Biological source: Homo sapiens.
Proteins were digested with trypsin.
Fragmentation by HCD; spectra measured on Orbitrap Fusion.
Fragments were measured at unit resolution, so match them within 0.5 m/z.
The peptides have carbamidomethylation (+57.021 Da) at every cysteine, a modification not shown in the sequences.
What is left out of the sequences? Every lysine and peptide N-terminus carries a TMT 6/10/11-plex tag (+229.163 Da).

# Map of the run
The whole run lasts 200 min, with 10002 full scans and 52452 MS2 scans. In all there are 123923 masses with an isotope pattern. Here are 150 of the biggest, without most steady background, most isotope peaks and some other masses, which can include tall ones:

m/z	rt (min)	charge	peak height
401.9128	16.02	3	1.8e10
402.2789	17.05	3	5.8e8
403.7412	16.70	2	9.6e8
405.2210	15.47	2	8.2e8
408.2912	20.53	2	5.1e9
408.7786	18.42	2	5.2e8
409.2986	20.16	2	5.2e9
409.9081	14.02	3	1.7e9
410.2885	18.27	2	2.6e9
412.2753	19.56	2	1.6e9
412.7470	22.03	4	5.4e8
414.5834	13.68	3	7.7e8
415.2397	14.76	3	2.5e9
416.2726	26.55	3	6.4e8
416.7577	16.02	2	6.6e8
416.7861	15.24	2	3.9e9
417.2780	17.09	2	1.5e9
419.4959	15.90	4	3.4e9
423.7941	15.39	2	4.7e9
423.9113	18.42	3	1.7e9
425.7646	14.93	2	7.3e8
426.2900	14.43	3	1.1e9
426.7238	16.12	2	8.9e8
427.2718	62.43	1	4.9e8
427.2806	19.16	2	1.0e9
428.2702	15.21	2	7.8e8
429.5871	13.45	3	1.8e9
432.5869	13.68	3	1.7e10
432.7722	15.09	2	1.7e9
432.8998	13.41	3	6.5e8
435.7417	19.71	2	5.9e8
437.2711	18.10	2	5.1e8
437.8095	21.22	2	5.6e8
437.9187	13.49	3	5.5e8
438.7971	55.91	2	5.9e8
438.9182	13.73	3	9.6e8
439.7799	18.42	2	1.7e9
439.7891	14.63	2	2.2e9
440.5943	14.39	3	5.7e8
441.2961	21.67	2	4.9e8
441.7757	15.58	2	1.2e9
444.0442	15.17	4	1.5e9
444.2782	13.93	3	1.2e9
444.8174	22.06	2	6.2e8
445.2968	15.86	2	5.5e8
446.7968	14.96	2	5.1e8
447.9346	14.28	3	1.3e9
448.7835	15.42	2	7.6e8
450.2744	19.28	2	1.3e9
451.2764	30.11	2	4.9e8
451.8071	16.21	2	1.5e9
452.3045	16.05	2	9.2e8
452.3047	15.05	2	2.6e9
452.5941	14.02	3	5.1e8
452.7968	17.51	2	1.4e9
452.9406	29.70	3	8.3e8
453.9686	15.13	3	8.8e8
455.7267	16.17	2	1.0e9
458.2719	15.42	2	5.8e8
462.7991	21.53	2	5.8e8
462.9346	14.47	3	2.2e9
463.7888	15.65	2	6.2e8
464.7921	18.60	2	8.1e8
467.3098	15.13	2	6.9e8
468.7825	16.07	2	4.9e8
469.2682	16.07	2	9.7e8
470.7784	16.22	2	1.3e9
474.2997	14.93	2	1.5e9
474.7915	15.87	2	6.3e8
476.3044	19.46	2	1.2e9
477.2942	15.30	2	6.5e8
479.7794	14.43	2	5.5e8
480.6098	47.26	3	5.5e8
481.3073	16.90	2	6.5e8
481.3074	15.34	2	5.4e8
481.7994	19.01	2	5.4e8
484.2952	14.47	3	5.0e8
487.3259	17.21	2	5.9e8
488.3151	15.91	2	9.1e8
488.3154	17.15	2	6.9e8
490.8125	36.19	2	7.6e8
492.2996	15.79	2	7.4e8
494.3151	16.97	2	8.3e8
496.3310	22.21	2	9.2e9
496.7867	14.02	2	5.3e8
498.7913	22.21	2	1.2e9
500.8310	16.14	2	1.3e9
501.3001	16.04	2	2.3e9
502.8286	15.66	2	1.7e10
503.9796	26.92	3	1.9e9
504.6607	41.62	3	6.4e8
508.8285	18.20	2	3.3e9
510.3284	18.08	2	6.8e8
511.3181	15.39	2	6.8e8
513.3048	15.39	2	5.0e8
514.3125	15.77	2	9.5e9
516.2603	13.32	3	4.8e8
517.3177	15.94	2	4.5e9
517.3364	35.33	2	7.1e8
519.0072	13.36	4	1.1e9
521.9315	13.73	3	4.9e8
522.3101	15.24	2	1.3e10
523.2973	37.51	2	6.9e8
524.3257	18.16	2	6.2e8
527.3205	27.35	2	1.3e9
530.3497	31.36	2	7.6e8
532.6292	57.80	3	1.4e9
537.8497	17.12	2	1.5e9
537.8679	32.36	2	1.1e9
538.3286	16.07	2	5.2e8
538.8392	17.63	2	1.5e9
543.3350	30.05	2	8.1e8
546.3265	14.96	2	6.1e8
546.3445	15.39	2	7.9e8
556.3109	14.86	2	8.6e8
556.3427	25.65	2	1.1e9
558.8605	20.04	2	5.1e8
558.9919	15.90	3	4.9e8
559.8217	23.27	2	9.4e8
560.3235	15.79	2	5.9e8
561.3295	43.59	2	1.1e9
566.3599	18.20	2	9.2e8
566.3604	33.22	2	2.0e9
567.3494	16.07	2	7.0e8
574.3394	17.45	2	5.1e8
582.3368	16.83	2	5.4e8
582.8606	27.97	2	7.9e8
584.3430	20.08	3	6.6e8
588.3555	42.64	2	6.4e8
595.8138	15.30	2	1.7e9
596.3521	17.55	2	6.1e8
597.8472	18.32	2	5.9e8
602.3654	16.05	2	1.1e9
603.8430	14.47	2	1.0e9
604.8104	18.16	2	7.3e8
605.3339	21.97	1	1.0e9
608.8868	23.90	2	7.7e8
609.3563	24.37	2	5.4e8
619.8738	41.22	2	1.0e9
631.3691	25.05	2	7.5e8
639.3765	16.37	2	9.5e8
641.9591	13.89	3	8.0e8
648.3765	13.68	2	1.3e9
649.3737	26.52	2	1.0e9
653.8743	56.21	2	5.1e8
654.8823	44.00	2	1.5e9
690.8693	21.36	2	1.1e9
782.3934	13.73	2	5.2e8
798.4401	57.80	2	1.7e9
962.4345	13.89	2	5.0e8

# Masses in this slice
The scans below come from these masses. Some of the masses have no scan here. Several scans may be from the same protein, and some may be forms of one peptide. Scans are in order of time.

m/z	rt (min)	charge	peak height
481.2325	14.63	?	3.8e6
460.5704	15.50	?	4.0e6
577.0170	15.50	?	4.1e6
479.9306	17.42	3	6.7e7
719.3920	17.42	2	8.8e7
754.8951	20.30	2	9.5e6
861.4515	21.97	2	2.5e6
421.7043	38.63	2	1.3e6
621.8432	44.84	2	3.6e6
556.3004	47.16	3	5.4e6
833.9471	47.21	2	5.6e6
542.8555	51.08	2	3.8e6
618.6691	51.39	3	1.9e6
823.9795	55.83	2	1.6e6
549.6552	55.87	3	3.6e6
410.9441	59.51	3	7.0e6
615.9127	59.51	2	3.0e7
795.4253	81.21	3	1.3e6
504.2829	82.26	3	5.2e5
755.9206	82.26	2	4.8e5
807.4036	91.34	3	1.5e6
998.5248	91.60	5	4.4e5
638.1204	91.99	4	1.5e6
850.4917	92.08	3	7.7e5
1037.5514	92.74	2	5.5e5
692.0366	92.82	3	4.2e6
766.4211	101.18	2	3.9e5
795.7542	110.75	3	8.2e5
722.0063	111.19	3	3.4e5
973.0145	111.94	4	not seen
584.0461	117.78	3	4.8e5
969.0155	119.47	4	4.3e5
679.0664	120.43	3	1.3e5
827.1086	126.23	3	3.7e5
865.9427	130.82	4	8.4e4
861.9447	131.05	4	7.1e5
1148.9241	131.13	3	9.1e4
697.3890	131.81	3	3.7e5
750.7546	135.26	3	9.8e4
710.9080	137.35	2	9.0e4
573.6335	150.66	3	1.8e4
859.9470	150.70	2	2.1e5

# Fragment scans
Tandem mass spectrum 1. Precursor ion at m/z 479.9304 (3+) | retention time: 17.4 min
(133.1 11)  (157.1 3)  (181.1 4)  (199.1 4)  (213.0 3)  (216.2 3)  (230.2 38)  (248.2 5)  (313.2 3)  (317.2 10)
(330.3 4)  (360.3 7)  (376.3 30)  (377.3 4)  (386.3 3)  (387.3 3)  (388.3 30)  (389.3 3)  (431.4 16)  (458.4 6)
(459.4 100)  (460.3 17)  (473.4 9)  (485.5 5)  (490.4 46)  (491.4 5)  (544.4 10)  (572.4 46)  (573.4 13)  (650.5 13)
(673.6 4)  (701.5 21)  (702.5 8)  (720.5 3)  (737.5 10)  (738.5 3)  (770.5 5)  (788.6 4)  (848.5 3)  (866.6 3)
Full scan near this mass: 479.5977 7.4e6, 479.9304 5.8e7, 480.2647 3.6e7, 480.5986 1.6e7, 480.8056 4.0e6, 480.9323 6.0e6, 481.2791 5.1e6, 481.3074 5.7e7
Potential peptides:
1. SAAIESCNK | confident
Source protein: Peptidyl-prolyl cis-trans isomerase FKBP4 (FKBP4, Q02790)
Assigned peaks: 376.3 = y1, 490.4 = y2, 650.5 = y3, 737.5 = y4, 866.6 = y5, 317.2 = b1, 388.3 = b2, 459.4 = b3, 230.2 = b3²⁺, 572.4 = b4, 701.5 = b5, 788.6 = b6, 473.4 = y2-NH3, 848.5 = y5-H2O, 770.5 = b6-H2O, 431.4 = a3, 544.4 = a4, 377.3 = y1 isotope, 389.3 = b2 isotope, 460.3 = b3 isotope, 491.4 = y2 isotope, 573.4 = b4 isotope, 702.5 = b5 isotope, 738.5 = y4 isotope

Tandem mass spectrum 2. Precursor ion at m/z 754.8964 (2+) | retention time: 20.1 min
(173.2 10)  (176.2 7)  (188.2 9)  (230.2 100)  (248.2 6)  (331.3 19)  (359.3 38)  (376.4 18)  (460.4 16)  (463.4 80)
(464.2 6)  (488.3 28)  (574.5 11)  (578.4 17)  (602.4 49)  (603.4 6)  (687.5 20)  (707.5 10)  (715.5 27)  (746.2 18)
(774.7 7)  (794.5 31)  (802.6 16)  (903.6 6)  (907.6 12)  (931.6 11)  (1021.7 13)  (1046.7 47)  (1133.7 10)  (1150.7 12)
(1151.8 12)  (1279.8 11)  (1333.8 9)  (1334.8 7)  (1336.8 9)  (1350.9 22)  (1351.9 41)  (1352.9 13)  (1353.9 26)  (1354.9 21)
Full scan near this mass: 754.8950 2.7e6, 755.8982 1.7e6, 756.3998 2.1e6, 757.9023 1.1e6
Potential peptides:
1. EENLSEDSK | confident
Source protein: Sex comb on midleg-like protein 2 (SCML2, Q9UQR0)
Assigned peaks: 376.4 = y1, 463.4 = y2, 578.4 = y3, 707.5 = y4, 794.5 = y5, 907.6 = y6, 1021.7 = y7, 1150.7 = y8, 359.3 = b1, 488.3 = b2, 602.4 = b3, 715.5 = b4, 802.6 = b5, 931.6 = b6, 1046.7 = b7, 1133.7 = b8, 331.3 = a1, 460.4 = a2, 574.5 = a3, 687.5 = a4, 774.7 = a5, 903.6 = a6, 746.2 = p-H2O²⁺, 464.2 = y2 isotope, 603.4 = b3 isotope

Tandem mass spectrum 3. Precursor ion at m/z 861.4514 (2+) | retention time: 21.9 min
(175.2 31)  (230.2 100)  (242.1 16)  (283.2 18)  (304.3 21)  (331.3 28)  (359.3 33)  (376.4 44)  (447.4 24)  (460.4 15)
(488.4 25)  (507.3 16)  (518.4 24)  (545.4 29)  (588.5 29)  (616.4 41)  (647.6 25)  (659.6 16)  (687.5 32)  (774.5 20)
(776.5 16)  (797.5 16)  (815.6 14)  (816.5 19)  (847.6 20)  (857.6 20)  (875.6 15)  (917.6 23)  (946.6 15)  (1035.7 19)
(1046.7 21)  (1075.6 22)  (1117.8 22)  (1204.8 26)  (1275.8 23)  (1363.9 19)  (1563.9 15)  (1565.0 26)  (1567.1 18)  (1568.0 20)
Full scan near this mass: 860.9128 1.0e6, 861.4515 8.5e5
Potential peptides:
1. EEGAASTAEEAAK | confident
Source protein: Methionine aminopeptidase 2 (METAP2, P50579)
Assigned peaks: 376.4 = y1, 447.4 = y2, 647.6 = y4, 776.5 = y5, 847.6 = y6, 1035.7 = y8, 1363.9 = y12, 359.3 = b1, 488.4 = b2, 545.4 = b3, 616.4 = b4, 687.5 = b5, 774.5 = b6, 875.6 = b7, 946.6 = b8, 1075.6 = b9, 1204.8 = b10, 1275.8 = b11, 857.6 = b7-H2O, 331.3 = a1, 460.4 = a2, 588.5 = a4, 659.6 = a5, 518.4 = y3 or y8²⁺

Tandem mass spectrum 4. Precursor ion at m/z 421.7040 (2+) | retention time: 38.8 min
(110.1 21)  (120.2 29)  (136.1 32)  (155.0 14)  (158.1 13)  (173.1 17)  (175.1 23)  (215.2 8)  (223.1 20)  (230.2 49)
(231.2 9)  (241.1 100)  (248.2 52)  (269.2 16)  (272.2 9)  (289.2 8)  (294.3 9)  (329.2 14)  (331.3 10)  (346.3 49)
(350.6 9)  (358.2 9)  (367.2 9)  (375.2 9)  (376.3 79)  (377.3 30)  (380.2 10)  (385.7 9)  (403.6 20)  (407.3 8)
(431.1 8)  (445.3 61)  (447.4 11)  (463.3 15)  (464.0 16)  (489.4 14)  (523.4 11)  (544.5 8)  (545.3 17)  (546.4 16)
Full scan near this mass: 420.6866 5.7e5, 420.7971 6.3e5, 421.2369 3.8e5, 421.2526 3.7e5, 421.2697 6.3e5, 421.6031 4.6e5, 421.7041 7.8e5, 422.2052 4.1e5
Potential peptides: none found

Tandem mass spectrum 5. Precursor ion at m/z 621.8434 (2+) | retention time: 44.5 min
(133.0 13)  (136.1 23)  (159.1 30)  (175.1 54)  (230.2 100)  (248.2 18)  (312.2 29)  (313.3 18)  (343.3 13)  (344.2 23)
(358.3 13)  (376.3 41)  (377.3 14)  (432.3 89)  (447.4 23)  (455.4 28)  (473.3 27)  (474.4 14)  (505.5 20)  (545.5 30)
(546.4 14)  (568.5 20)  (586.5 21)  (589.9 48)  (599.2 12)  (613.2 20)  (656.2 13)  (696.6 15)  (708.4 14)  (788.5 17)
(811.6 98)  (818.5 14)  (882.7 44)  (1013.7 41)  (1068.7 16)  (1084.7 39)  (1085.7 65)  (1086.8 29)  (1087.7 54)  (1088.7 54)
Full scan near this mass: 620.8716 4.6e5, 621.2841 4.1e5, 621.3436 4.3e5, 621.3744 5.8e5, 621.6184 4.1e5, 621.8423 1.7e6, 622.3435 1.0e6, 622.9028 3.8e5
Potential peptides:
1. PQLQDAWR | confident
Source protein: Epiplakin (EPPK1, P58107)
Assigned peaks: 175.1 = y1, 432.3 = y3, 788.5 = y6, 455.4 = b2, 568.5 = b3, 696.6 = b4, 811.6 = b5, 882.7 = b6, 1068.7 = b7, 343.3 = y2-H2O, 344.2 = y2-NH3, 613.2 = p-H2O²⁺, 159.1 = immonium W

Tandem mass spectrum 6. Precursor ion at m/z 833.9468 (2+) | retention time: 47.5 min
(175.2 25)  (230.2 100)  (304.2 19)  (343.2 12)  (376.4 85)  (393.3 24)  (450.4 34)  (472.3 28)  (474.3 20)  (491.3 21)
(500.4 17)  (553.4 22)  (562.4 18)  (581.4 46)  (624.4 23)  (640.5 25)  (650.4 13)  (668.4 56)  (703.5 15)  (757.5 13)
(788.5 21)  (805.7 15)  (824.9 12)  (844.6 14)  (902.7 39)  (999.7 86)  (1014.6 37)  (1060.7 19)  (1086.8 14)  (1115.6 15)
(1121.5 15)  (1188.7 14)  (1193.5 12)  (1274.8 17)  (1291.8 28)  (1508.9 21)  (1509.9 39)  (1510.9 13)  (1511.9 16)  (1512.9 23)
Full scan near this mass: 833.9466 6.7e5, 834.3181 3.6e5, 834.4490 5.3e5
Potential peptides:
1. YGMSPPGSVADK | confident
Source protein: Large ribosomal subunit protein uL24m (MRPL24, Q96A35)
Assigned peaks: 376.4 = y1, 491.3 = y2, 562.4 = y3, 805.7 = y6, 902.7 = y7, 999.7 = y8, 500.4 = y8²⁺, 1086.8 = y9, 1274.8 = y11, 393.3 = b1, 450.4 = b2, 581.4 = b3, 668.4 = b4, 1291.8 = b11, 788.5 = y6-NH3, 650.4 = b4-H2O, 844.6 = b6-H2O, 553.4 = a3, 640.5 = a4, 824.9 = p-H2O²⁺

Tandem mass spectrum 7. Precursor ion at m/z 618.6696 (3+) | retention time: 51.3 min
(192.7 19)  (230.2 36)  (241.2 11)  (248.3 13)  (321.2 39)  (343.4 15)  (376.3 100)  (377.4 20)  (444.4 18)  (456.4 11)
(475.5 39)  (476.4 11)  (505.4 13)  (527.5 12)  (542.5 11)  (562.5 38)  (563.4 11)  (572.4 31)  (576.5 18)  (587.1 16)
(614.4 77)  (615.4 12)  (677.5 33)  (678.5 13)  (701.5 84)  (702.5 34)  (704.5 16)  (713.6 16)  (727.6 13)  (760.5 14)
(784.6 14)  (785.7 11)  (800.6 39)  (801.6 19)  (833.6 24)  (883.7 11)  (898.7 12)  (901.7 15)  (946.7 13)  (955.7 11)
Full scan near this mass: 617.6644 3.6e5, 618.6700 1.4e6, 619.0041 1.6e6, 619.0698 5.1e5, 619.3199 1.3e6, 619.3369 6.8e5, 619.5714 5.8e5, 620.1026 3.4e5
Potential peptides:
1. TLQEVTEM[+15.9949]DSVK | confident
Source protein: Epiplakin (EPPK1, P58107)
Assigned peaks: 376.3 = y1, 475.5 = y2, 562.5 = y3, 677.5 = y4, 444.4 = b2, 572.4 = b3, 701.5 = b4, 800.6 = b5, 901.7 = b6, 377.4 = y1 isotope, 476.4 = y2 isotope, 563.4 = y3 isotope, 678.5 = y4 isotope, 702.5 = b4 isotope, 801.6 = b5 isotope

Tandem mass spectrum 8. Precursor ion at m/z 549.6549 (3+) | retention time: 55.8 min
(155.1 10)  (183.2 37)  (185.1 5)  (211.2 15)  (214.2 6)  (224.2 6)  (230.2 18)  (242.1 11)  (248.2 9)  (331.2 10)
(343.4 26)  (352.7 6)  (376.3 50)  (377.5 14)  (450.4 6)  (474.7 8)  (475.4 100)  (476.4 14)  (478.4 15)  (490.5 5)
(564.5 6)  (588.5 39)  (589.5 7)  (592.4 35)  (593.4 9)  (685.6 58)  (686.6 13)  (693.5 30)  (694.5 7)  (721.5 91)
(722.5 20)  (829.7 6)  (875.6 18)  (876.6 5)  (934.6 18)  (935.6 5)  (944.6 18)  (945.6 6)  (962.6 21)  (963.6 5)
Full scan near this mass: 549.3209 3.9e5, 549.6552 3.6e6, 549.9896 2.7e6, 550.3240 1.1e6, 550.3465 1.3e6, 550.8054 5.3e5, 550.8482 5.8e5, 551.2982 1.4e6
Potential peptides:
1. TFNEPGSPIVK | confident
Source protein: PH-interacting protein (PHIP, Q8WWQ0)
Assigned peaks: 376.3 = y1, 475.4 = y2, 588.5 = y3, 685.6 = y4, 343.4 = y4²⁺, 829.7 = y6, 331.2 = b1, 478.4 = b2, 592.4 = b3, 721.5 = b4, 875.6 = b6, 962.6 = b7, 944.6 = b7-H2O, 450.4 = a2, 564.5 = a3, 693.5 = a4, 377.5 = y1 isotope, 476.4 = y2 isotope, 589.5 = y3 isotope, 593.4 = b3 isotope, 686.6 = y4 isotope, 722.5 = b4 isotope, 876.6 = b6 isotope, 945.6 = b7-H2O isotope, 963.6 = b7 isotope

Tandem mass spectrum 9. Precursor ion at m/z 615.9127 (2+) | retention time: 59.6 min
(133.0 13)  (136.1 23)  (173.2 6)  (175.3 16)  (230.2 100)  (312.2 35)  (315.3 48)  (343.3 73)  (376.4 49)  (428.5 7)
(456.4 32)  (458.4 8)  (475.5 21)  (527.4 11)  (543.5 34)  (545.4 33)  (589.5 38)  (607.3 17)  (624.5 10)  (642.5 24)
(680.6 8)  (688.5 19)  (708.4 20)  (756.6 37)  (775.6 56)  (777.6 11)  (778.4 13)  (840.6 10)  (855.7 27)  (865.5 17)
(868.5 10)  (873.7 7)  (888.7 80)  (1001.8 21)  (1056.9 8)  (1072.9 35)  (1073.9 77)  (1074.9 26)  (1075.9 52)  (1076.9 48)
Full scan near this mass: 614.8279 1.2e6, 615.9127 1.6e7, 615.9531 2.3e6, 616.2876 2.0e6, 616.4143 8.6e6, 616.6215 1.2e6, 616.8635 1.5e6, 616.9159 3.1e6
Potential peptides:
1. ILSVNVK | confident
Source protein: Dehydrogenase/reductase SDR family member 2, mitochondrial (DHRS2, Q13268) (or a close relative)
Assigned peaks: 376.4 = y1, 475.5 = y2, 589.5 = y3, 688.5 = y4, 775.6 = y5, 888.7 = y6, 343.3 = b1, 456.4 = b2, 543.5 = b3, 642.5 = b4, 756.6 = b5, 855.7 = b6, 458.4 = y2-NH3, 624.5 = b4-H2O, 315.3 = a1, 428.5 = a2, 607.3 = p-H2O²⁺

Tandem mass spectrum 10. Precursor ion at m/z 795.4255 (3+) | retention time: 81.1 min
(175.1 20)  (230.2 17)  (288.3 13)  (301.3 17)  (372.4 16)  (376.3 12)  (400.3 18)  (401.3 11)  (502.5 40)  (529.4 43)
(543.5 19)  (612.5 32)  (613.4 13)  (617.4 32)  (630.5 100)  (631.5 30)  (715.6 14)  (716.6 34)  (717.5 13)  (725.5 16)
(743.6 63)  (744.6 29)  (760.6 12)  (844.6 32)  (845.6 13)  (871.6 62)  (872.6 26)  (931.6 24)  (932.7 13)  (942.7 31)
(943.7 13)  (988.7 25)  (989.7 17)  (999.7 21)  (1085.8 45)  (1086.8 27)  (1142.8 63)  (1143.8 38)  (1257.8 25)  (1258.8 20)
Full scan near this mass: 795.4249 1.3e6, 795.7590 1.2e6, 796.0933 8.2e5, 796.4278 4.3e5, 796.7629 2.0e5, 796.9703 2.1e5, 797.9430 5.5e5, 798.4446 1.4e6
Potential peptides:
1. AVETLQAGQDGPGSQVDTLLR | confident
Source protein: FLYWCH-type zinc finger-containing protein 1 (FLYWCH1, Q4VC44)
Assigned peaks: 175.1 = y1, 288.3 = y2, 502.5 = y4, 617.4 = y5, 716.6 = y6, 844.6 = y7, 931.6 = y8, 988.7 = y9, 1085.8 = y10, 543.5 = y10²⁺, 1142.8 = y11, 1257.8 = y12, 301.3 = b1, 400.3 = b2, 529.4 = b3, 630.5 = b4, 743.6 = b5, 871.6 = b6, 999.7 = b8, 612.5 = b4-H2O, 725.5 = b5-H2O, 372.4 = a2, 715.6 = a5, 613.4 = b4-H2O isotope, 631.5 = b4 isotope, 717.5 = y6 isotope, 744.6 = b5 isotope, 845.6 = y7 isotope, 872.6 = b6 isotope, 932.7 = y8 isotope, 989.7 = y9 isotope, 1086.8 = y10 isotope, 1143.8 = y11 isotope, 1258.8 = y12 isotope

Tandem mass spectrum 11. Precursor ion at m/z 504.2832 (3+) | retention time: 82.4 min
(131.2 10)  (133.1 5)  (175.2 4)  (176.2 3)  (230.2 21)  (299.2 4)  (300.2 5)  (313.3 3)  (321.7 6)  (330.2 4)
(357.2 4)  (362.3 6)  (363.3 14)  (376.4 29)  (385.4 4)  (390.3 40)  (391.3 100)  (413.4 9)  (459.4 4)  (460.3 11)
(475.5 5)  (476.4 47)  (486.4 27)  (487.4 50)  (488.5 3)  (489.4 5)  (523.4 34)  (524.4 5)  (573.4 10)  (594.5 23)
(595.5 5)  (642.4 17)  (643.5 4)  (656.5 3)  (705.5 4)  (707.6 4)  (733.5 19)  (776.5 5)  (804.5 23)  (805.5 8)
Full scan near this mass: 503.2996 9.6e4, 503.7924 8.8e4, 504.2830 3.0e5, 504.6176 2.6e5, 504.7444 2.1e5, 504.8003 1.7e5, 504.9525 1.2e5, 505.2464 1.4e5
Potential peptides:
1. DDLCALAFK | confident
Source protein: Ribosome-releasing factor 2, mitochondrial (GFM2, Q969S9)
Assigned peaks: 376.4 = y1, 523.4 = y2, 594.5 = y3, 707.6 = y4, 460.3 = b2, 573.4 = b3, 733.5 = b4, 804.5 = b5, 459.4 = b6²⁺, 524.4 = y2 isotope, 595.5 = y3 isotope, 805.5 = b5 isotope

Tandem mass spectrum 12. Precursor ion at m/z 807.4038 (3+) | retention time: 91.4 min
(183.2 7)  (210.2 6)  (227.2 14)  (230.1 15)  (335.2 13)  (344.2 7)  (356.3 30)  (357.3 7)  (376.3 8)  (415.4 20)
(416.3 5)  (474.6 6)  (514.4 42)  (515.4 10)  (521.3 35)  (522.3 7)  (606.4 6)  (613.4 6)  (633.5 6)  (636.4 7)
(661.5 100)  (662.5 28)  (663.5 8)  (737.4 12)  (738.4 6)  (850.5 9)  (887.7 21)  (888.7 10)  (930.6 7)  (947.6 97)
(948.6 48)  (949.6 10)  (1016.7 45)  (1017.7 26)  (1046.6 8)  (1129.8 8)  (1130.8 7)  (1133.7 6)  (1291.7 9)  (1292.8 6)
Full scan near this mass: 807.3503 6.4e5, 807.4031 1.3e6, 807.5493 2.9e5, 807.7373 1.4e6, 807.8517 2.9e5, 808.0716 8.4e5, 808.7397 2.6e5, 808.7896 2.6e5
Potential peptides:
1. NAVFPEELGTSVPLTDGECR | confident
Source protein: PH-interacting protein (PHIP, Q8WWQ0)
Assigned peaks: 335.2 = y2, 521.3 = y4, 636.4 = y5, 737.4 = y6, 850.5 = y7, 947.6 = y8, 474.6 = y8²⁺, 1046.6 = y9, 1133.7 = y10, 1291.7 = y12, 344.2 = b1, 415.4 = b2, 514.4 = b3, 661.5 = b4, 887.7 = b6, 1016.7 = b7, 1129.8 = b8, 930.6 = y8-NH3, 633.5 = a4, 416.3 = b2 isotope, 515.4 = b3 isotope, 522.3 = y4 isotope, 662.5 = b4 isotope, 738.4 = y6 isotope, 888.7 = b6 isotope, 948.6 = y8 isotope, 1017.7 = b7 isotope, 1130.8 = b8 isotope, 1292.8 = y12 isotope

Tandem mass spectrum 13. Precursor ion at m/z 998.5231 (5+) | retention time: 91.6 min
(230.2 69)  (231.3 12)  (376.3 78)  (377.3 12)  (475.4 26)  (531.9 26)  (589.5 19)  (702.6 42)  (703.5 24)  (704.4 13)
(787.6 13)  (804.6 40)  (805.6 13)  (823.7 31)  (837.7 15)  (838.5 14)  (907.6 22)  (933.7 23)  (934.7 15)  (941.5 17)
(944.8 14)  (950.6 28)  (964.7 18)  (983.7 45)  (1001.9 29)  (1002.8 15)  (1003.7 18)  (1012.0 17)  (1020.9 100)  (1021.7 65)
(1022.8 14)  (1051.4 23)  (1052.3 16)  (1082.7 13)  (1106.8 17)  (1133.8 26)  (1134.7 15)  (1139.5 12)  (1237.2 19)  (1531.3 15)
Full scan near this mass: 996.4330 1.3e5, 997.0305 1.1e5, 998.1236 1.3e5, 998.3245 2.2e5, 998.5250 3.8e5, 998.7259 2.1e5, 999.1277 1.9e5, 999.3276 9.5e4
Potential peptides:
1. LQYAKPEDLEQN[+0.9840]NVHPIRDEVLPSSTCNFLSETNNVK as its M+1 isotope | doubtful
2. LQYAKPEDLEQNN[+0.9840]VHPIRDEVLPSSTCNFLSETNNVK as its M+1 isotope | doubtful
3. LQYAKPEDLEQNNVHPIRDEVLPSSTCNFLSETNNVK as its M+2 isotope | doubtful
4. LQYAKPEDLEQNNVHPIRDEVLPSSTCNFLSETN[+0.9840]NVK as its M+1 isotope | doubtful
The 1 Da shift has two readings: isotope or deamidation.
Source protein: PH-interacting protein (PHIP, Q8WWQ0), if the peptide is right
Assigned peaks (best match): 376.3 = y1, 475.4 = y2, 589.5 = y3, 703.5 = y4, 804.6 = y5, 933.7 = y6, 1133.8 = y8, 531.9 = b5²⁺, 702.6 = b8²⁺, 823.7 = b10²⁺, 907.6 = b19³⁺, 950.6 = b20³⁺, 983.7 = b21³⁺, 1531.3 = b22²⁺, 1082.7 = b24³⁺, 787.6 = y5-NH3, 1020.9 = y16²⁺ or b22³⁺, 377.3 = y1 isotope, 704.4 = y4 isotope, 805.6 = y5 isotope, 934.7 = y6 isotope

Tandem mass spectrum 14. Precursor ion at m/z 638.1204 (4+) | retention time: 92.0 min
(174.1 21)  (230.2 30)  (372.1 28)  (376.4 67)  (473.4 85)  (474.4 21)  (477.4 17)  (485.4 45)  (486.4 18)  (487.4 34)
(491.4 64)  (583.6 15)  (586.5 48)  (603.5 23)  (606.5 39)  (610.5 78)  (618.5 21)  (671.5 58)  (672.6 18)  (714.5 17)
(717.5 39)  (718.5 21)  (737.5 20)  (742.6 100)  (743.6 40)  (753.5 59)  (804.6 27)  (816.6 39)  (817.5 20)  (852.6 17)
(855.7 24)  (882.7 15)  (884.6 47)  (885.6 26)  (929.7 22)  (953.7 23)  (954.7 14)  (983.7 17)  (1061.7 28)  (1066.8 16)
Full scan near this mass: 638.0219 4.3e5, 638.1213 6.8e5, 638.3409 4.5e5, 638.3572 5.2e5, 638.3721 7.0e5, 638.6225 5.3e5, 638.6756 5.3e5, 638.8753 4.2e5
Potential peptides:
1. AALWALQGGTSVVIANGTHPK | confident
Source protein: Delta-1-pyrroline-5-carboxylate synthase (ALDH18A1, P54886)
Assigned peaks: 376.4 = y1, 473.4 = y2, 610.5 = y3, 953.7 = y7, 477.4 = y7²⁺, 1066.8 = y8, 583.6 = y9²⁺, 603.5 = y16³⁺, 485.4 = b3, 671.5 = b4, 855.7 = b6, 983.7 = b7, 714.5 = a5, 742.6 = b5 or b13²⁺, 882.7 = y6 or b16-H2O²⁺, 474.4 = y2 isotope, 486.4 = b3 isotope, 672.6 = b4 isotope, 954.7 = y7 isotope

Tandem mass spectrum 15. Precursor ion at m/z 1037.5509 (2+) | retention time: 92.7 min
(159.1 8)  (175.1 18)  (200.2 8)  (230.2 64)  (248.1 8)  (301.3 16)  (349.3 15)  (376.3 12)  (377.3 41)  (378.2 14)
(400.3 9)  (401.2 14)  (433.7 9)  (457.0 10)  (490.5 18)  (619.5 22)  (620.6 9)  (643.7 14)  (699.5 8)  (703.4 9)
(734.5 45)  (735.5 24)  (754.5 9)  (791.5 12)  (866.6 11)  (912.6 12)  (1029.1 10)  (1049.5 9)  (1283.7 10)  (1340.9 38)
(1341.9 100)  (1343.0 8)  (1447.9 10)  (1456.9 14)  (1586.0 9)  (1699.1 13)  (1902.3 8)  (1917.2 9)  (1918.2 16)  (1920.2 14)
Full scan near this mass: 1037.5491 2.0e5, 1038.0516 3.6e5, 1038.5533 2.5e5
Potential peptides:
1. FLEDGPCQQAAQVLIR | confident
Source protein: PH-interacting protein (PHIP, Q8WWQ0)
Assigned peaks: 175.1 = y1, 401.2 = y3, 699.5 = y6, 1283.7 = y11, 1340.9 = y12, 377.3 = b1, 490.5 = b2, 619.5 = b3, 734.5 = b4, 791.5 = b5, 349.3 = a1, 378.2 = b1 isotope, 620.6 = b3 isotope, 735.5 = b4 isotope

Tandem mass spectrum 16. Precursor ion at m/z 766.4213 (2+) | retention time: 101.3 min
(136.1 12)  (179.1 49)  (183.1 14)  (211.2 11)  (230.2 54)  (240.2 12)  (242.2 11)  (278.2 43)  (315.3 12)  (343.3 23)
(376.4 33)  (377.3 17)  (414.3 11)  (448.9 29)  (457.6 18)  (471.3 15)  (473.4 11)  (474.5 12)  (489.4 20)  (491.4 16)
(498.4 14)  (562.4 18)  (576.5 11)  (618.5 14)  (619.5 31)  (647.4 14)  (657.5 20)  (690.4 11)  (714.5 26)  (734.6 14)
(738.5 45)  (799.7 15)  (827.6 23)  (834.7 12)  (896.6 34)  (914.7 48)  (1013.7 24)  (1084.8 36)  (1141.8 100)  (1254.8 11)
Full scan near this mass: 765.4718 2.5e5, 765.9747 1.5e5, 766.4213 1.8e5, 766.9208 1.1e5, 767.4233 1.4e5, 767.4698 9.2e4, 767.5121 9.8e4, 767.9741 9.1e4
Potential peptides:
1. LQGEGLSVAGIVC | confident
Source protein: Dehydrogenase/reductase SDR family member 2, mitochondrial (DHRS2, Q13268)
Assigned peaks: 179.1 = y1, 278.2 = y2, 618.5 = y6, 343.3 = b1, 471.3 = b2, 657.5 = b4, 714.5 = b5, 827.6 = b6, 914.7 = b7, 1013.7 = b8, 1084.8 = b9, 1141.8 = b10, 1254.8 = b11, 896.6 = b7-H2O, 315.3 = a1

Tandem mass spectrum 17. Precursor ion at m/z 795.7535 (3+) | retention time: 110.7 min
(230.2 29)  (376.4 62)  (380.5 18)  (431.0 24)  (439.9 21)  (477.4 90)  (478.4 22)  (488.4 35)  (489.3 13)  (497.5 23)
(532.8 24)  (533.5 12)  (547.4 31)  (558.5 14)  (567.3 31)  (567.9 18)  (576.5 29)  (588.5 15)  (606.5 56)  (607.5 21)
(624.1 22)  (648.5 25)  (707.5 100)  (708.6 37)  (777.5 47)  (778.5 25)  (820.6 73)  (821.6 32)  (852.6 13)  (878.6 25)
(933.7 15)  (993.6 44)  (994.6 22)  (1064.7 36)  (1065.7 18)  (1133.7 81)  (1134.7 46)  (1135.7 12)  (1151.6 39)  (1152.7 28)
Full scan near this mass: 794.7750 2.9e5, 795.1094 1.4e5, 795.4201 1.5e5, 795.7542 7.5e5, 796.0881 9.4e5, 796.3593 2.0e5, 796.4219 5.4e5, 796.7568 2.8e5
Potential peptides:
1. DMATETDASLSTLLTETK | confident
Source protein: Tudor and KH domain-containing protein (TDRKH, Q9Y2W6)
Assigned peaks: 376.4 = y1, 477.4 = y2, 606.5 = y3, 707.5 = y4, 820.6 = y5, 933.7 = y6, 547.4 = b3, 648.5 = b4, 777.5 = b5, 878.6 = b6, 439.9 = b6²⁺, 993.6 = b7, 497.5 = b7²⁺, 1064.7 = b8, 1151.6 = b9, 576.5 = b9²⁺, 588.5 = y3-H2O, 1133.7 = b9-H2O, 567.3 = b9-H2O²⁺, 624.1 = b10-H2O²⁺, 478.4 = y2 isotope, 607.5 = y3 isotope, 708.6 = y4 isotope, 778.5 = b5 isotope, 821.6 = y5 isotope, 994.6 = b7 isotope, 1065.7 = b8 isotope, 1134.7 = b9-H2O isotope, 1152.7 = b9 isotope

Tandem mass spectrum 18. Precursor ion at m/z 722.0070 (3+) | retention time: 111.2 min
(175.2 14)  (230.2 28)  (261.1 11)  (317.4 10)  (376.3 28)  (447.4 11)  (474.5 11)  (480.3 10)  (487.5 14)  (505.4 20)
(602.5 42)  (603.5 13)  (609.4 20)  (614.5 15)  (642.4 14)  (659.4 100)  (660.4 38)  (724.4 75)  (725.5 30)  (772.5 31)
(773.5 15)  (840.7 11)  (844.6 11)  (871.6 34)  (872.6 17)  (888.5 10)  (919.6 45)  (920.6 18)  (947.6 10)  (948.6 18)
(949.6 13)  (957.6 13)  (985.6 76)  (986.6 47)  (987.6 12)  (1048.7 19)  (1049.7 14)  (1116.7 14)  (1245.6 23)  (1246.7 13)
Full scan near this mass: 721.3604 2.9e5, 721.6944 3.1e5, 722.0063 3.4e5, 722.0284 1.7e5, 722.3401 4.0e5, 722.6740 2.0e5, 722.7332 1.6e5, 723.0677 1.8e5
Potential peptides:
1. SYEDFNMEFLGPCGLR | confident
Source protein: 3 beta-hydroxysteroid dehydrogenase type 7 (HSD3B7, Q9H2F3)
Assigned peaks: 175.2 = y1, 505.4 = y4, 602.5 = y5, 659.4 = y6, 772.5 = y7, 919.6 = y8, 1048.7 = y9, 317.4 = b1, 480.3 = b2, 609.4 = b3, 724.4 = b4, 871.6 = b5, 985.6 = b6, 1116.7 = b7, 1245.6 = b8, 642.4 = y6-NH3, 614.5 = b8-H2O²⁺, 957.6 = a6, 603.5 = y5 isotope, 660.4 = y6 isotope, 725.5 = b4 isotope, 773.5 = y7 isotope, 872.6 = b5 isotope, 920.6 = y8 isotope, 986.6 = b6 isotope, 1049.7 = y9 isotope, 1246.7 = b8 isotope

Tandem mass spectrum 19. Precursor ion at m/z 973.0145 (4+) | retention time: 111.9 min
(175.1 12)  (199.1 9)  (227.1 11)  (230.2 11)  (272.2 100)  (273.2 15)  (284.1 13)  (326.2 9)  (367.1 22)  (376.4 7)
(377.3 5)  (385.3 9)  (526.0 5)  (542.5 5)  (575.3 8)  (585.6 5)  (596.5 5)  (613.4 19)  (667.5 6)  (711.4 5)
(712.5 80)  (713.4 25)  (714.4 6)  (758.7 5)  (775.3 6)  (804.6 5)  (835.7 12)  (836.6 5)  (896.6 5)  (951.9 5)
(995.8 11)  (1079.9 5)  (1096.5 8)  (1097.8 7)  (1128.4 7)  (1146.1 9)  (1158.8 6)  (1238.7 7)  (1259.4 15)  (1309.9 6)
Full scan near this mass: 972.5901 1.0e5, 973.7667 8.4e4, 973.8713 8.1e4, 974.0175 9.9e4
Potential peptides:
1. PQSAVPADTAAAPEVGPVLRPLYM[+15.9949]DVQATTPLDPR | fairly confident
Source protein: Cysteine desulfurase (NFS1, Q9Y697)
Assigned peaks: 175.1 = y1, 272.2 = y2, 1097.8 = y10, 542.5 = b3, 613.4 = b4, 712.5 = b5, 995.8 = b8, 1096.5 = b9, 1238.7 = b11, 1309.9 = b12, 596.5 = b4-NH3, 713.4 = b5 isotope

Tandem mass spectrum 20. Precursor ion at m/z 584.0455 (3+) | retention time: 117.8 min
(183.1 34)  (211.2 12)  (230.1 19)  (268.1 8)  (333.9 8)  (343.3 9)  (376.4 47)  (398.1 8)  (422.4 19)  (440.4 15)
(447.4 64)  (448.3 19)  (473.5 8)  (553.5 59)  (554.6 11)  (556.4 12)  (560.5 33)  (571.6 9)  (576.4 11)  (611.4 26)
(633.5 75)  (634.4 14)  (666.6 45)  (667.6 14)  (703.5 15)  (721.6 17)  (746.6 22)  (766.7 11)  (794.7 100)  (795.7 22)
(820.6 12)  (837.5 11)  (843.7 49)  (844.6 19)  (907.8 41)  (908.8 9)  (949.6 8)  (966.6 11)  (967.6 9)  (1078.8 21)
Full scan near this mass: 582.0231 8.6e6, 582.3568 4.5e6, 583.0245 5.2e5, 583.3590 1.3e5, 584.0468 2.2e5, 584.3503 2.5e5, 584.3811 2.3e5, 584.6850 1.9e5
Potential peptides:
1. PLLLQLPIGEAK | confident
Source protein: Ribosome-releasing factor 2, mitochondrial (GFM2, Q969S9)
Assigned peaks: 376.4 = y1, 447.4 = y2, 576.4 = y3, 633.5 = y4, 746.6 = y5, 843.7 = y6, 440.4 = b2, 553.5 = b3, 666.6 = b4, 333.9 = b4²⁺, 794.7 = b5, 907.8 = b6, 422.4 = b2-H2O or y6²⁺, 448.3 = y2 isotope, 554.6 = b3 isotope, 634.4 = y4 isotope, 667.6 = b4 isotope, 795.7 = b5 isotope, 844.6 = y6 isotope, 908.8 = b6 isotope

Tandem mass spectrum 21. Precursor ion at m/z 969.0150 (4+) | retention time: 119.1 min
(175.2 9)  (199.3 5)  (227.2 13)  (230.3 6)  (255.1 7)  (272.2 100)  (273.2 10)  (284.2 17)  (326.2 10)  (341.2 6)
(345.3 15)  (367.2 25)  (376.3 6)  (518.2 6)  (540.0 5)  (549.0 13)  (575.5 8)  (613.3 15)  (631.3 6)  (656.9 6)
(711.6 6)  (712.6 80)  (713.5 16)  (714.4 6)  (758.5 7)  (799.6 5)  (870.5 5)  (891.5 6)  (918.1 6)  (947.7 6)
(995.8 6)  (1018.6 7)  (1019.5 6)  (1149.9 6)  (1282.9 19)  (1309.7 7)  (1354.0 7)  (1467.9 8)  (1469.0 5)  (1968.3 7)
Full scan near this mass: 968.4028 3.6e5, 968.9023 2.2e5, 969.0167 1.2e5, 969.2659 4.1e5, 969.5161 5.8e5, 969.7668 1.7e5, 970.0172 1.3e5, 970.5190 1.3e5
Against scan 19, this peptide measures about 16.00 Da lighter. Recurring here: scan 19's b4, b5, b8, b12, y1 and y2.
Potential peptides:
1. PQSAVPADTAAAPEVGPVLRPLYMDVQATTPLDPR | fairly confident
Source protein: Cysteine desulfurase (NFS1, Q9Y697)
Assigned peaks: 175.2 = y1, 272.2 = y2, 799.6 = y7, 870.5 = y8, 1282.9 = y23²⁺, 1354.0 = y25²⁺, 613.3 = b4, 712.6 = b5, 995.8 = b8, 549.0 = b9²⁺, 1309.7 = b12, 255.1 = y2-NH3, 1149.9 = b10-H2O, 575.5 = b10-H2O²⁺, 713.5 = b5 isotope

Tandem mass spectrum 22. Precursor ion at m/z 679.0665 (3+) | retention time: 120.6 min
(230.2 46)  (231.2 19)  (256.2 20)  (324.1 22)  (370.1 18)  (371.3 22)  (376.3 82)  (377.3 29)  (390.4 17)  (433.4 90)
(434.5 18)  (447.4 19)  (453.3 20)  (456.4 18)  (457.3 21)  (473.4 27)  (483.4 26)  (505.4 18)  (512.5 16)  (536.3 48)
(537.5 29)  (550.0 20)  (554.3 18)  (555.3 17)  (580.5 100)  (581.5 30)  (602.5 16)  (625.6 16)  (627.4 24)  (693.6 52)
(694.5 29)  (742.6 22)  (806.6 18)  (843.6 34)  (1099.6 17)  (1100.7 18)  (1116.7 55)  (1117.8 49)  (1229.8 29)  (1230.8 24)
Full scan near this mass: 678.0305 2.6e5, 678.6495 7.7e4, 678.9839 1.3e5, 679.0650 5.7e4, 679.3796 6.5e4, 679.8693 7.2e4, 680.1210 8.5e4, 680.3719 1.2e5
Potential peptides:
1. VQGLDTSEGLLLFGK | confident
Source protein: WD repeat and FYVE domain-containing protein 3 (WDFY3, Q8IZQ1)
Assigned peaks: 376.3 = y1, 433.4 = y2, 580.5 = y3, 693.6 = y4, 806.6 = y5, 627.4 = b4, 742.6 = b5, 843.6 = b6, 1116.7 = b9, 1229.8 = b10, 1099.6 = b9-NH3, 550.0 = b9-H2O²⁺, 377.3 = y1 isotope, 434.5 = y2 isotope, 581.5 = y3 isotope, 694.5 = y4 isotope, 1117.8 = b9 isotope, 1230.8 = b10 isotope

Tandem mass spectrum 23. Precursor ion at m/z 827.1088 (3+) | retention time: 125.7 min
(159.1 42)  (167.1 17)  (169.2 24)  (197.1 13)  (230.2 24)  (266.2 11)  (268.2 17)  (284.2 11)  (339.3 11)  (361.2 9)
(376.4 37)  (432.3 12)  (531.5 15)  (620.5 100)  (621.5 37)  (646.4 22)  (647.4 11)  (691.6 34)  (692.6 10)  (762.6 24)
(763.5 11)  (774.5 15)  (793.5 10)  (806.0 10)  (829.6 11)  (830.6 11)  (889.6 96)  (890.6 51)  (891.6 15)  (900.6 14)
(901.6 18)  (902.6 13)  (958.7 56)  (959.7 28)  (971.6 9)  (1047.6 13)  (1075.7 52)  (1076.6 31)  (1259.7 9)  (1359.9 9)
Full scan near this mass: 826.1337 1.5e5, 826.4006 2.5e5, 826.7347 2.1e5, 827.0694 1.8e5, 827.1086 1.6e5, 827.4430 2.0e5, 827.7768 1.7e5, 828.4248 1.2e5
Potential peptides:
1. MAVDQDWPSVYPVAAPFK | confident
Source protein: Small ribosomal subunit protein mS35 (MRPS35, P82673)
Assigned peaks: 376.4 = y1, 620.5 = y3, 691.6 = y4, 762.6 = y5, 958.7 = y7, 361.2 = b1, 432.3 = b2, 531.5 = b3, 646.4 = b4, 774.5 = b5, 889.6 = b6, 1075.7 = b7, 1259.7 = b9, 1047.6 = a7, 159.1 = immonium W, 621.5 = y3 isotope, 647.4 = b4 isotope, 692.6 = y4 isotope, 763.5 = y5 isotope, 890.6 = b6 isotope, 959.7 = y7 isotope, 1076.6 = b7 isotope

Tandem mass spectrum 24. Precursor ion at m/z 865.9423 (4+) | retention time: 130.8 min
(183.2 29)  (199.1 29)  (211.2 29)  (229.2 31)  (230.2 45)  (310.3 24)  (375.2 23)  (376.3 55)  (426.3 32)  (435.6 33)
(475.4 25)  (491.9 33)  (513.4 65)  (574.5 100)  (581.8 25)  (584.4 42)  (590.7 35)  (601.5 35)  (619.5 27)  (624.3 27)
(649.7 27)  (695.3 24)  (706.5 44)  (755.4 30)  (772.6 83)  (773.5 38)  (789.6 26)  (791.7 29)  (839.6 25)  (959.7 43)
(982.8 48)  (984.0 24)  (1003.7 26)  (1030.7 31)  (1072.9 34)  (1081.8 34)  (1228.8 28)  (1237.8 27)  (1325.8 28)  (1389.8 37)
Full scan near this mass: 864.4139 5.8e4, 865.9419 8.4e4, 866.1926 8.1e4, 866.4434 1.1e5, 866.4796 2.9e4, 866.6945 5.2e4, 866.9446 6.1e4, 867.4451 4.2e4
Potential peptides:
1. SGTVPTPLVVGLGAACEVAQQEM[+15.9949]EYDHK | fairly confident
Source protein: Cysteine desulfurase (NFS1, Q9Y697)
Assigned peaks: 376.3 = y1, 513.4 = y2, 791.7 = y4, 475.4 = b3, 574.5 = b4, 772.6 = b6, 982.8 = b8, 1081.8 = b9, 1237.8 = b11, 619.5 = b11²⁺, 773.5 = b6 isotope

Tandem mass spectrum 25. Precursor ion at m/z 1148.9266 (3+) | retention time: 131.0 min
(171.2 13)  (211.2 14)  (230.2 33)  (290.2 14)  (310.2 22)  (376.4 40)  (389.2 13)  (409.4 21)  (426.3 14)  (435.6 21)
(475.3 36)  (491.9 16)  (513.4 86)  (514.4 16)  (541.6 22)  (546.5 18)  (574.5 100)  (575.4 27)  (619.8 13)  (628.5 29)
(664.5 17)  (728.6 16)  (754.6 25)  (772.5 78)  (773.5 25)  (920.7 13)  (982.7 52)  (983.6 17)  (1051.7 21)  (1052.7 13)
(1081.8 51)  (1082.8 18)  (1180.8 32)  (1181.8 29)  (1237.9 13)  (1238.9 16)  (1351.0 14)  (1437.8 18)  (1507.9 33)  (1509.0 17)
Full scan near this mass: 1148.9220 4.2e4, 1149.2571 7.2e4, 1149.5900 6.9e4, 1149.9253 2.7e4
Against scan 24, the neutral mass is about 15.98 Da lighter. Recurring here: that scan's b3, b4, b6, b8, b9, b11, y1 and y2.
Potential peptides:
1. SGTVPTPLVVGLGAACEVAQQEMEYDHK | confident
Source protein: Cysteine desulfurase (NFS1, Q9Y697)
Assigned peaks: 376.4 = y1, 513.4 = y2, 628.5 = y3, 920.7 = y5, 1051.7 = y6, 1507.9 = y10, 475.3 = b3, 574.5 = b4, 772.5 = b6, 435.6 = b7²⁺, 982.7 = b8, 491.9 = b8²⁺, 1081.8 = b9, 541.6 = b9²⁺, 1237.9 = b11, 1351.0 = b12, 546.5 = a4, 754.6 = b6-H2O or y10²⁺, 1180.8 = b10 or y7, 514.4 = y2 isotope, 575.4 = b4 isotope, 983.6 = b8 isotope, 1052.7 = y6 isotope, 1082.8 = b9 isotope, 1509.0 = y10 isotope

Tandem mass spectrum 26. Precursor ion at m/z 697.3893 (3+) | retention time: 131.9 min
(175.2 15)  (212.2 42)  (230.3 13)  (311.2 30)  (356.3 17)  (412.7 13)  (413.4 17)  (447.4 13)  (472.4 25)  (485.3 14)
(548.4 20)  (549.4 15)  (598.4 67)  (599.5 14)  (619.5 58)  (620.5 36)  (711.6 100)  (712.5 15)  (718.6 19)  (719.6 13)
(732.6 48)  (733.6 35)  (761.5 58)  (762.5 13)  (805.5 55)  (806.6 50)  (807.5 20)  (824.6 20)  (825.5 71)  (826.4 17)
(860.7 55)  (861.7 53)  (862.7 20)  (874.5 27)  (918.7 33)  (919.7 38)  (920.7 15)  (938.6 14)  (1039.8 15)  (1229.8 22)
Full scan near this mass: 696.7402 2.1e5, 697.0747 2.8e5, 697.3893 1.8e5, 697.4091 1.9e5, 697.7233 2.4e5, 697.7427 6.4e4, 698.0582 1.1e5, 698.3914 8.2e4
Potential peptides:
1. SPALLLSQLLPYM[+15.9949]ENR | confident
Source protein: Dehydrogenase/reductase SDR family member 2, mitochondrial (DHRS2, Q13268)
Assigned peaks: 175.2 = y1, 825.5 = y6, 413.4 = y6²⁺, 938.6 = y7, 485.3 = b3, 598.4 = b4, 711.6 = b5, 824.6 = b6, 1039.8 = b8, 548.4 = y4-NH3, 599.5 = b4 isotope, 712.5 = b5 isotope, 826.4 = y6 isotope

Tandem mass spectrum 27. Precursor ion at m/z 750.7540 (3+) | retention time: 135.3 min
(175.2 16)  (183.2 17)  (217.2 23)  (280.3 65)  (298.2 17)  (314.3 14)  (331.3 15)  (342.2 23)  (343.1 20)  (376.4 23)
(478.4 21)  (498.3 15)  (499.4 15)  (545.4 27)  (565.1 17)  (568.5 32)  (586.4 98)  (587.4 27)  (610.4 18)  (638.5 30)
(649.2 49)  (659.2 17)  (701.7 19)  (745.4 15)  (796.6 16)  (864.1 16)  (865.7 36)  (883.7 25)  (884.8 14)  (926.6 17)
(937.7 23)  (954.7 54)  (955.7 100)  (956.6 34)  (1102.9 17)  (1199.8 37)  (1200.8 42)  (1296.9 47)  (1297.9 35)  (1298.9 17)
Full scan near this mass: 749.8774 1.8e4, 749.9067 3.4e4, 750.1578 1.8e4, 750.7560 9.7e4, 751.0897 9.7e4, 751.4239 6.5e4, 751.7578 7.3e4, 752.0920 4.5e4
Potential peptides:
1. TPASPLSAPPFPLSLPSWR | confident
Source protein: Zinc finger CCCH domain-containing protein 3 (ZC3H3, Q8IXZ2)
Assigned peaks: 175.2 = y1, 545.4 = y4, 955.7 = y8, 1199.8 = y10, 1296.9 = y11, 649.2 = y11²⁺, 331.3 = b1, 586.4 = b4, 796.6 = b6, 883.7 = b7, 954.7 = b8, 568.5 = b4-H2O, 865.7 = b7-H2O, 587.4 = b4 isotope, 884.8 = b7 isotope, 956.6 = y8 isotope, 1297.9 = y11 isotope

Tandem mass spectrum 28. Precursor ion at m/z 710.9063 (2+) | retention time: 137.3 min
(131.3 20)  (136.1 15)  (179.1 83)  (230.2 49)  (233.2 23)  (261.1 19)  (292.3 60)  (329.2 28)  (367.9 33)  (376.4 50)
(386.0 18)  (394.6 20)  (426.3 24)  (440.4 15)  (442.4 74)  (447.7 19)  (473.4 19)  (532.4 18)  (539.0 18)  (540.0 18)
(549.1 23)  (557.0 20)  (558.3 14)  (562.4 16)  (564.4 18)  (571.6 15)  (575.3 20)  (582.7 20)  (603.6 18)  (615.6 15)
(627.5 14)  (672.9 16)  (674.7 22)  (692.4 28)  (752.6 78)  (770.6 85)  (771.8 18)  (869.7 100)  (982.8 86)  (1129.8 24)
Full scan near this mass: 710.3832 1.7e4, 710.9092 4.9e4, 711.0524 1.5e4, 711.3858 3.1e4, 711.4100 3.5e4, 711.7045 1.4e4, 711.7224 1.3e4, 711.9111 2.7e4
Potential peptides:
1. VLPGSSVLFLC | confident
Source protein: Isochorismatase domain-containing protein 2 (ISOC2, Q96AB3)
Assigned peaks: 179.1 = y1, 292.3 = y2, 329.2 = b1, 442.4 = b2, 770.6 = b6, 869.7 = b7, 982.8 = b8, 1129.8 = b9, 752.6 = b6-H2O, 771.8 = b6 isotope

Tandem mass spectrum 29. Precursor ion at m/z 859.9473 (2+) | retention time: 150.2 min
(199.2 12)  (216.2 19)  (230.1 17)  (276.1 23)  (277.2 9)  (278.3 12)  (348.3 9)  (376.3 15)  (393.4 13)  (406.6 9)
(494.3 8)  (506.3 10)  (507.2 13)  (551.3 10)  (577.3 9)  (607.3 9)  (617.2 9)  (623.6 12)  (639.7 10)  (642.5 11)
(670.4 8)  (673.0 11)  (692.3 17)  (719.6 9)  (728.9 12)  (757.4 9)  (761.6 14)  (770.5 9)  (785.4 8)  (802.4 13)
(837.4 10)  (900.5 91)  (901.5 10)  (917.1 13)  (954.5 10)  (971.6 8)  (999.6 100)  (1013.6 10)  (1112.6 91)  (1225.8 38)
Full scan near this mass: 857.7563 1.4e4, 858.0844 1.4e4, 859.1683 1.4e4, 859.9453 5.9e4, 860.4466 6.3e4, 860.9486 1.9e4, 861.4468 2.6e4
Potential peptides:
1. YNYDDVLLLSQF | confident
Source protein: Large ribosomal subunit protein mL66 (MRPS18A, Q9NVS2)
Assigned peaks: 494.3 = y4, 607.3 = y5, 393.4 = b1, 670.4 = b3, 785.4 = b4, 900.5 = b5, 999.6 = b6, 1112.6 = b7, 1225.8 = b8, 642.5 = a3, 971.6 = a6, 901.5 = b5 isotope

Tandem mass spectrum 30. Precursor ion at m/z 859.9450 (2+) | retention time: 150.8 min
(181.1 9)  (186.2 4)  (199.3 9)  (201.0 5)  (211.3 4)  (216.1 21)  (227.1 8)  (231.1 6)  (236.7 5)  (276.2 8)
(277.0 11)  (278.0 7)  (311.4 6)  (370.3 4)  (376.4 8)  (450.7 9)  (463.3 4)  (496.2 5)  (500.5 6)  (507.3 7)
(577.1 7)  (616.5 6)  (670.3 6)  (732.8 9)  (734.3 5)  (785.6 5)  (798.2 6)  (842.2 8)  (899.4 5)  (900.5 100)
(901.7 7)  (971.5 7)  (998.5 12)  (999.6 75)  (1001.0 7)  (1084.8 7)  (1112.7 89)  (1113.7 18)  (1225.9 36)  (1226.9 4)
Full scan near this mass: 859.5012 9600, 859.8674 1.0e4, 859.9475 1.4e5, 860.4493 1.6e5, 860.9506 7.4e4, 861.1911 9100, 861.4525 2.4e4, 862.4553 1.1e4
The same precursor as scan 29. Shared peaks include that scan's b3, b4, b5, b6, b7 and b8.
Potential peptides:
1. YNYDDVLLLSQF | confident
Source protein: Large ribosomal subunit protein mL66 (MRPS18A, Q9NVS2)
Assigned peaks: 507.3 = b2, 670.3 = b3, 785.6 = b4, 900.5 = b5, 999.6 = b6, 1112.7 = b7, 1225.9 = b8, 276.2 = y2-H2O, 277.0 = y2-NH3, 971.5 = a6, 901.7 = b5 isotope, 1113.7 = b7 isotope, 1226.9 = b8 isotope

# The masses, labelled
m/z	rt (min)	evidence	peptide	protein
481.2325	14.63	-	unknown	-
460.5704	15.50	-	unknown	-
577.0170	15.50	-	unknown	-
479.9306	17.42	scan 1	SAAIESCNK	FKBP4
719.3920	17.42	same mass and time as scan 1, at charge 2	SAAIESCNK	FKBP4
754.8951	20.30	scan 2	EENLSEDSK	SCML2
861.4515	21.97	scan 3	EEGAASTAEEAAK	METAP2
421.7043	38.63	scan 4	unknown	-
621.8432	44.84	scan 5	PQLQDAWR	EPPK1
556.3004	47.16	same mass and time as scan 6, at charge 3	YGMSPPGSVADK	MRPL24
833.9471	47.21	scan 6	YGMSPPGSVADK	MRPL24
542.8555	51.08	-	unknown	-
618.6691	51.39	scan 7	TLQEVTEM[+15.9949]DSVK	EPPK1
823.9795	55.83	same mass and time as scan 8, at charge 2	TFNEPGSPIVK	PHIP
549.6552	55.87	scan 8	TFNEPGSPIVK	PHIP
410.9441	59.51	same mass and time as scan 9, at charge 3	ILSVNVK	DHRS2 (or a close relative)
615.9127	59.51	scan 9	ILSVNVK	DHRS2 (or a close relative)
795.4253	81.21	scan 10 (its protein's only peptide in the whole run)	AVETLQAGQDGPGSQVDTLLR	FLYWCH1 (rests on one peptide)
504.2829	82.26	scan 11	DDLCALAFK	GFM2
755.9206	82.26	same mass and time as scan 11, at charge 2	DDLCALAFK	GFM2
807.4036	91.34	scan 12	NAVFPEELGTSVPLTDGECR	PHIP
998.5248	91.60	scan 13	LQYAKPEDLEQN[+0.9840]NVHPIRDEVLPSSTCNFLSETNNVK as its M+1 isotope (only a guess)	PHIP, if the peptide is right
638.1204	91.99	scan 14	AALWALQGGTSVVIANGTHPK	ALDH18A1
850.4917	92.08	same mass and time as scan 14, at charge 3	AALWALQGGTSVVIANGTHPK	ALDH18A1
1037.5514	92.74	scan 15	FLEDGPCQQAAQVLIR	PHIP
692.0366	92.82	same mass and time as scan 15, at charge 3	FLEDGPCQQAAQVLIR	PHIP
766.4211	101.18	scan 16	LQGEGLSVAGIVC	DHRS2
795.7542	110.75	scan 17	DMATETDASLSTLLTETK	TDRKH
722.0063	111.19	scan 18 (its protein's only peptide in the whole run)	SYEDFNMEFLGPCGLR	HSD3B7 (rests on one peptide)
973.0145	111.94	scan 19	PQSAVPADTAAAPEVGPVLRPLYM[+15.9949]DVQATTPLDPR	NFS1
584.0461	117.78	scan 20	PLLLQLPIGEAK	GFM2
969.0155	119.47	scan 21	PQSAVPADTAAAPEVGPVLRPLYMDVQATTPLDPR	NFS1
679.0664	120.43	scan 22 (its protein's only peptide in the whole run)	VQGLDTSEGLLLFGK	WDFY3 (rests on one peptide)
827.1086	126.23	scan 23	MAVDQDWPSVYPVAAPFK	MRPS35
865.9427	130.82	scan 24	SGTVPTPLVVGLGAACEVAQQEM[+15.9949]EYDHK	NFS1
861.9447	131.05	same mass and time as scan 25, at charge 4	SGTVPTPLVVGLGAACEVAQQEMEYDHK	NFS1
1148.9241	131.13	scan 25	SGTVPTPLVVGLGAACEVAQQEMEYDHK	NFS1
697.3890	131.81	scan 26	SPALLLSQLLPYM[+15.9949]ENR	DHRS2
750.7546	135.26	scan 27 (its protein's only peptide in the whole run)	TPASPLSAPPFPLSLPSWR	ZC3H3 (rests on one peptide)
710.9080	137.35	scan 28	VLPGSSVLFLC	ISOC2
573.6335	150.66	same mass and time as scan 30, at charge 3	YNYDDVLLLSQF	MRPS18A
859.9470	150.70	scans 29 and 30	YNYDDVLLLSQF	MRPS18A

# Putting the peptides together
- Scans 5 and 7: 2 peptides of Epiplakin (EPPK1, P58107). These scans cover residues 2586-2593 and 2742-2753 of its 5088 residues.
- Scans 8, 12 and 15: 3 peptides of PH-interacting protein (PHIP, Q8WWQ0). These scans cover residues 22-37, 1126-1145 and 1237-1247 of its 1821 residues. Scan 13 may belong here too.
- Scans 9, 16 and 26: 3 peptides of Dehydrogenase/reductase SDR family member 2, mitochondrial (DHRS2, Q13268). These scans cover residues 80-92 and 141-163 of its 280 residues. 1 of the peptides could also come from a close relative.
- Scans 11 and 20: 2 peptides of Ribosome-releasing factor 2, mitochondrial (GFM2, Q969S9). These scans cover residues 219-230 and 365-373 of its 779 residues.
- Scans 19, 21, 24 and 25: 2 peptides of Cysteine desulfurase (NFS1, Q9Y697). These scans cover residues 38-72 and 293-320 of its 457 residues.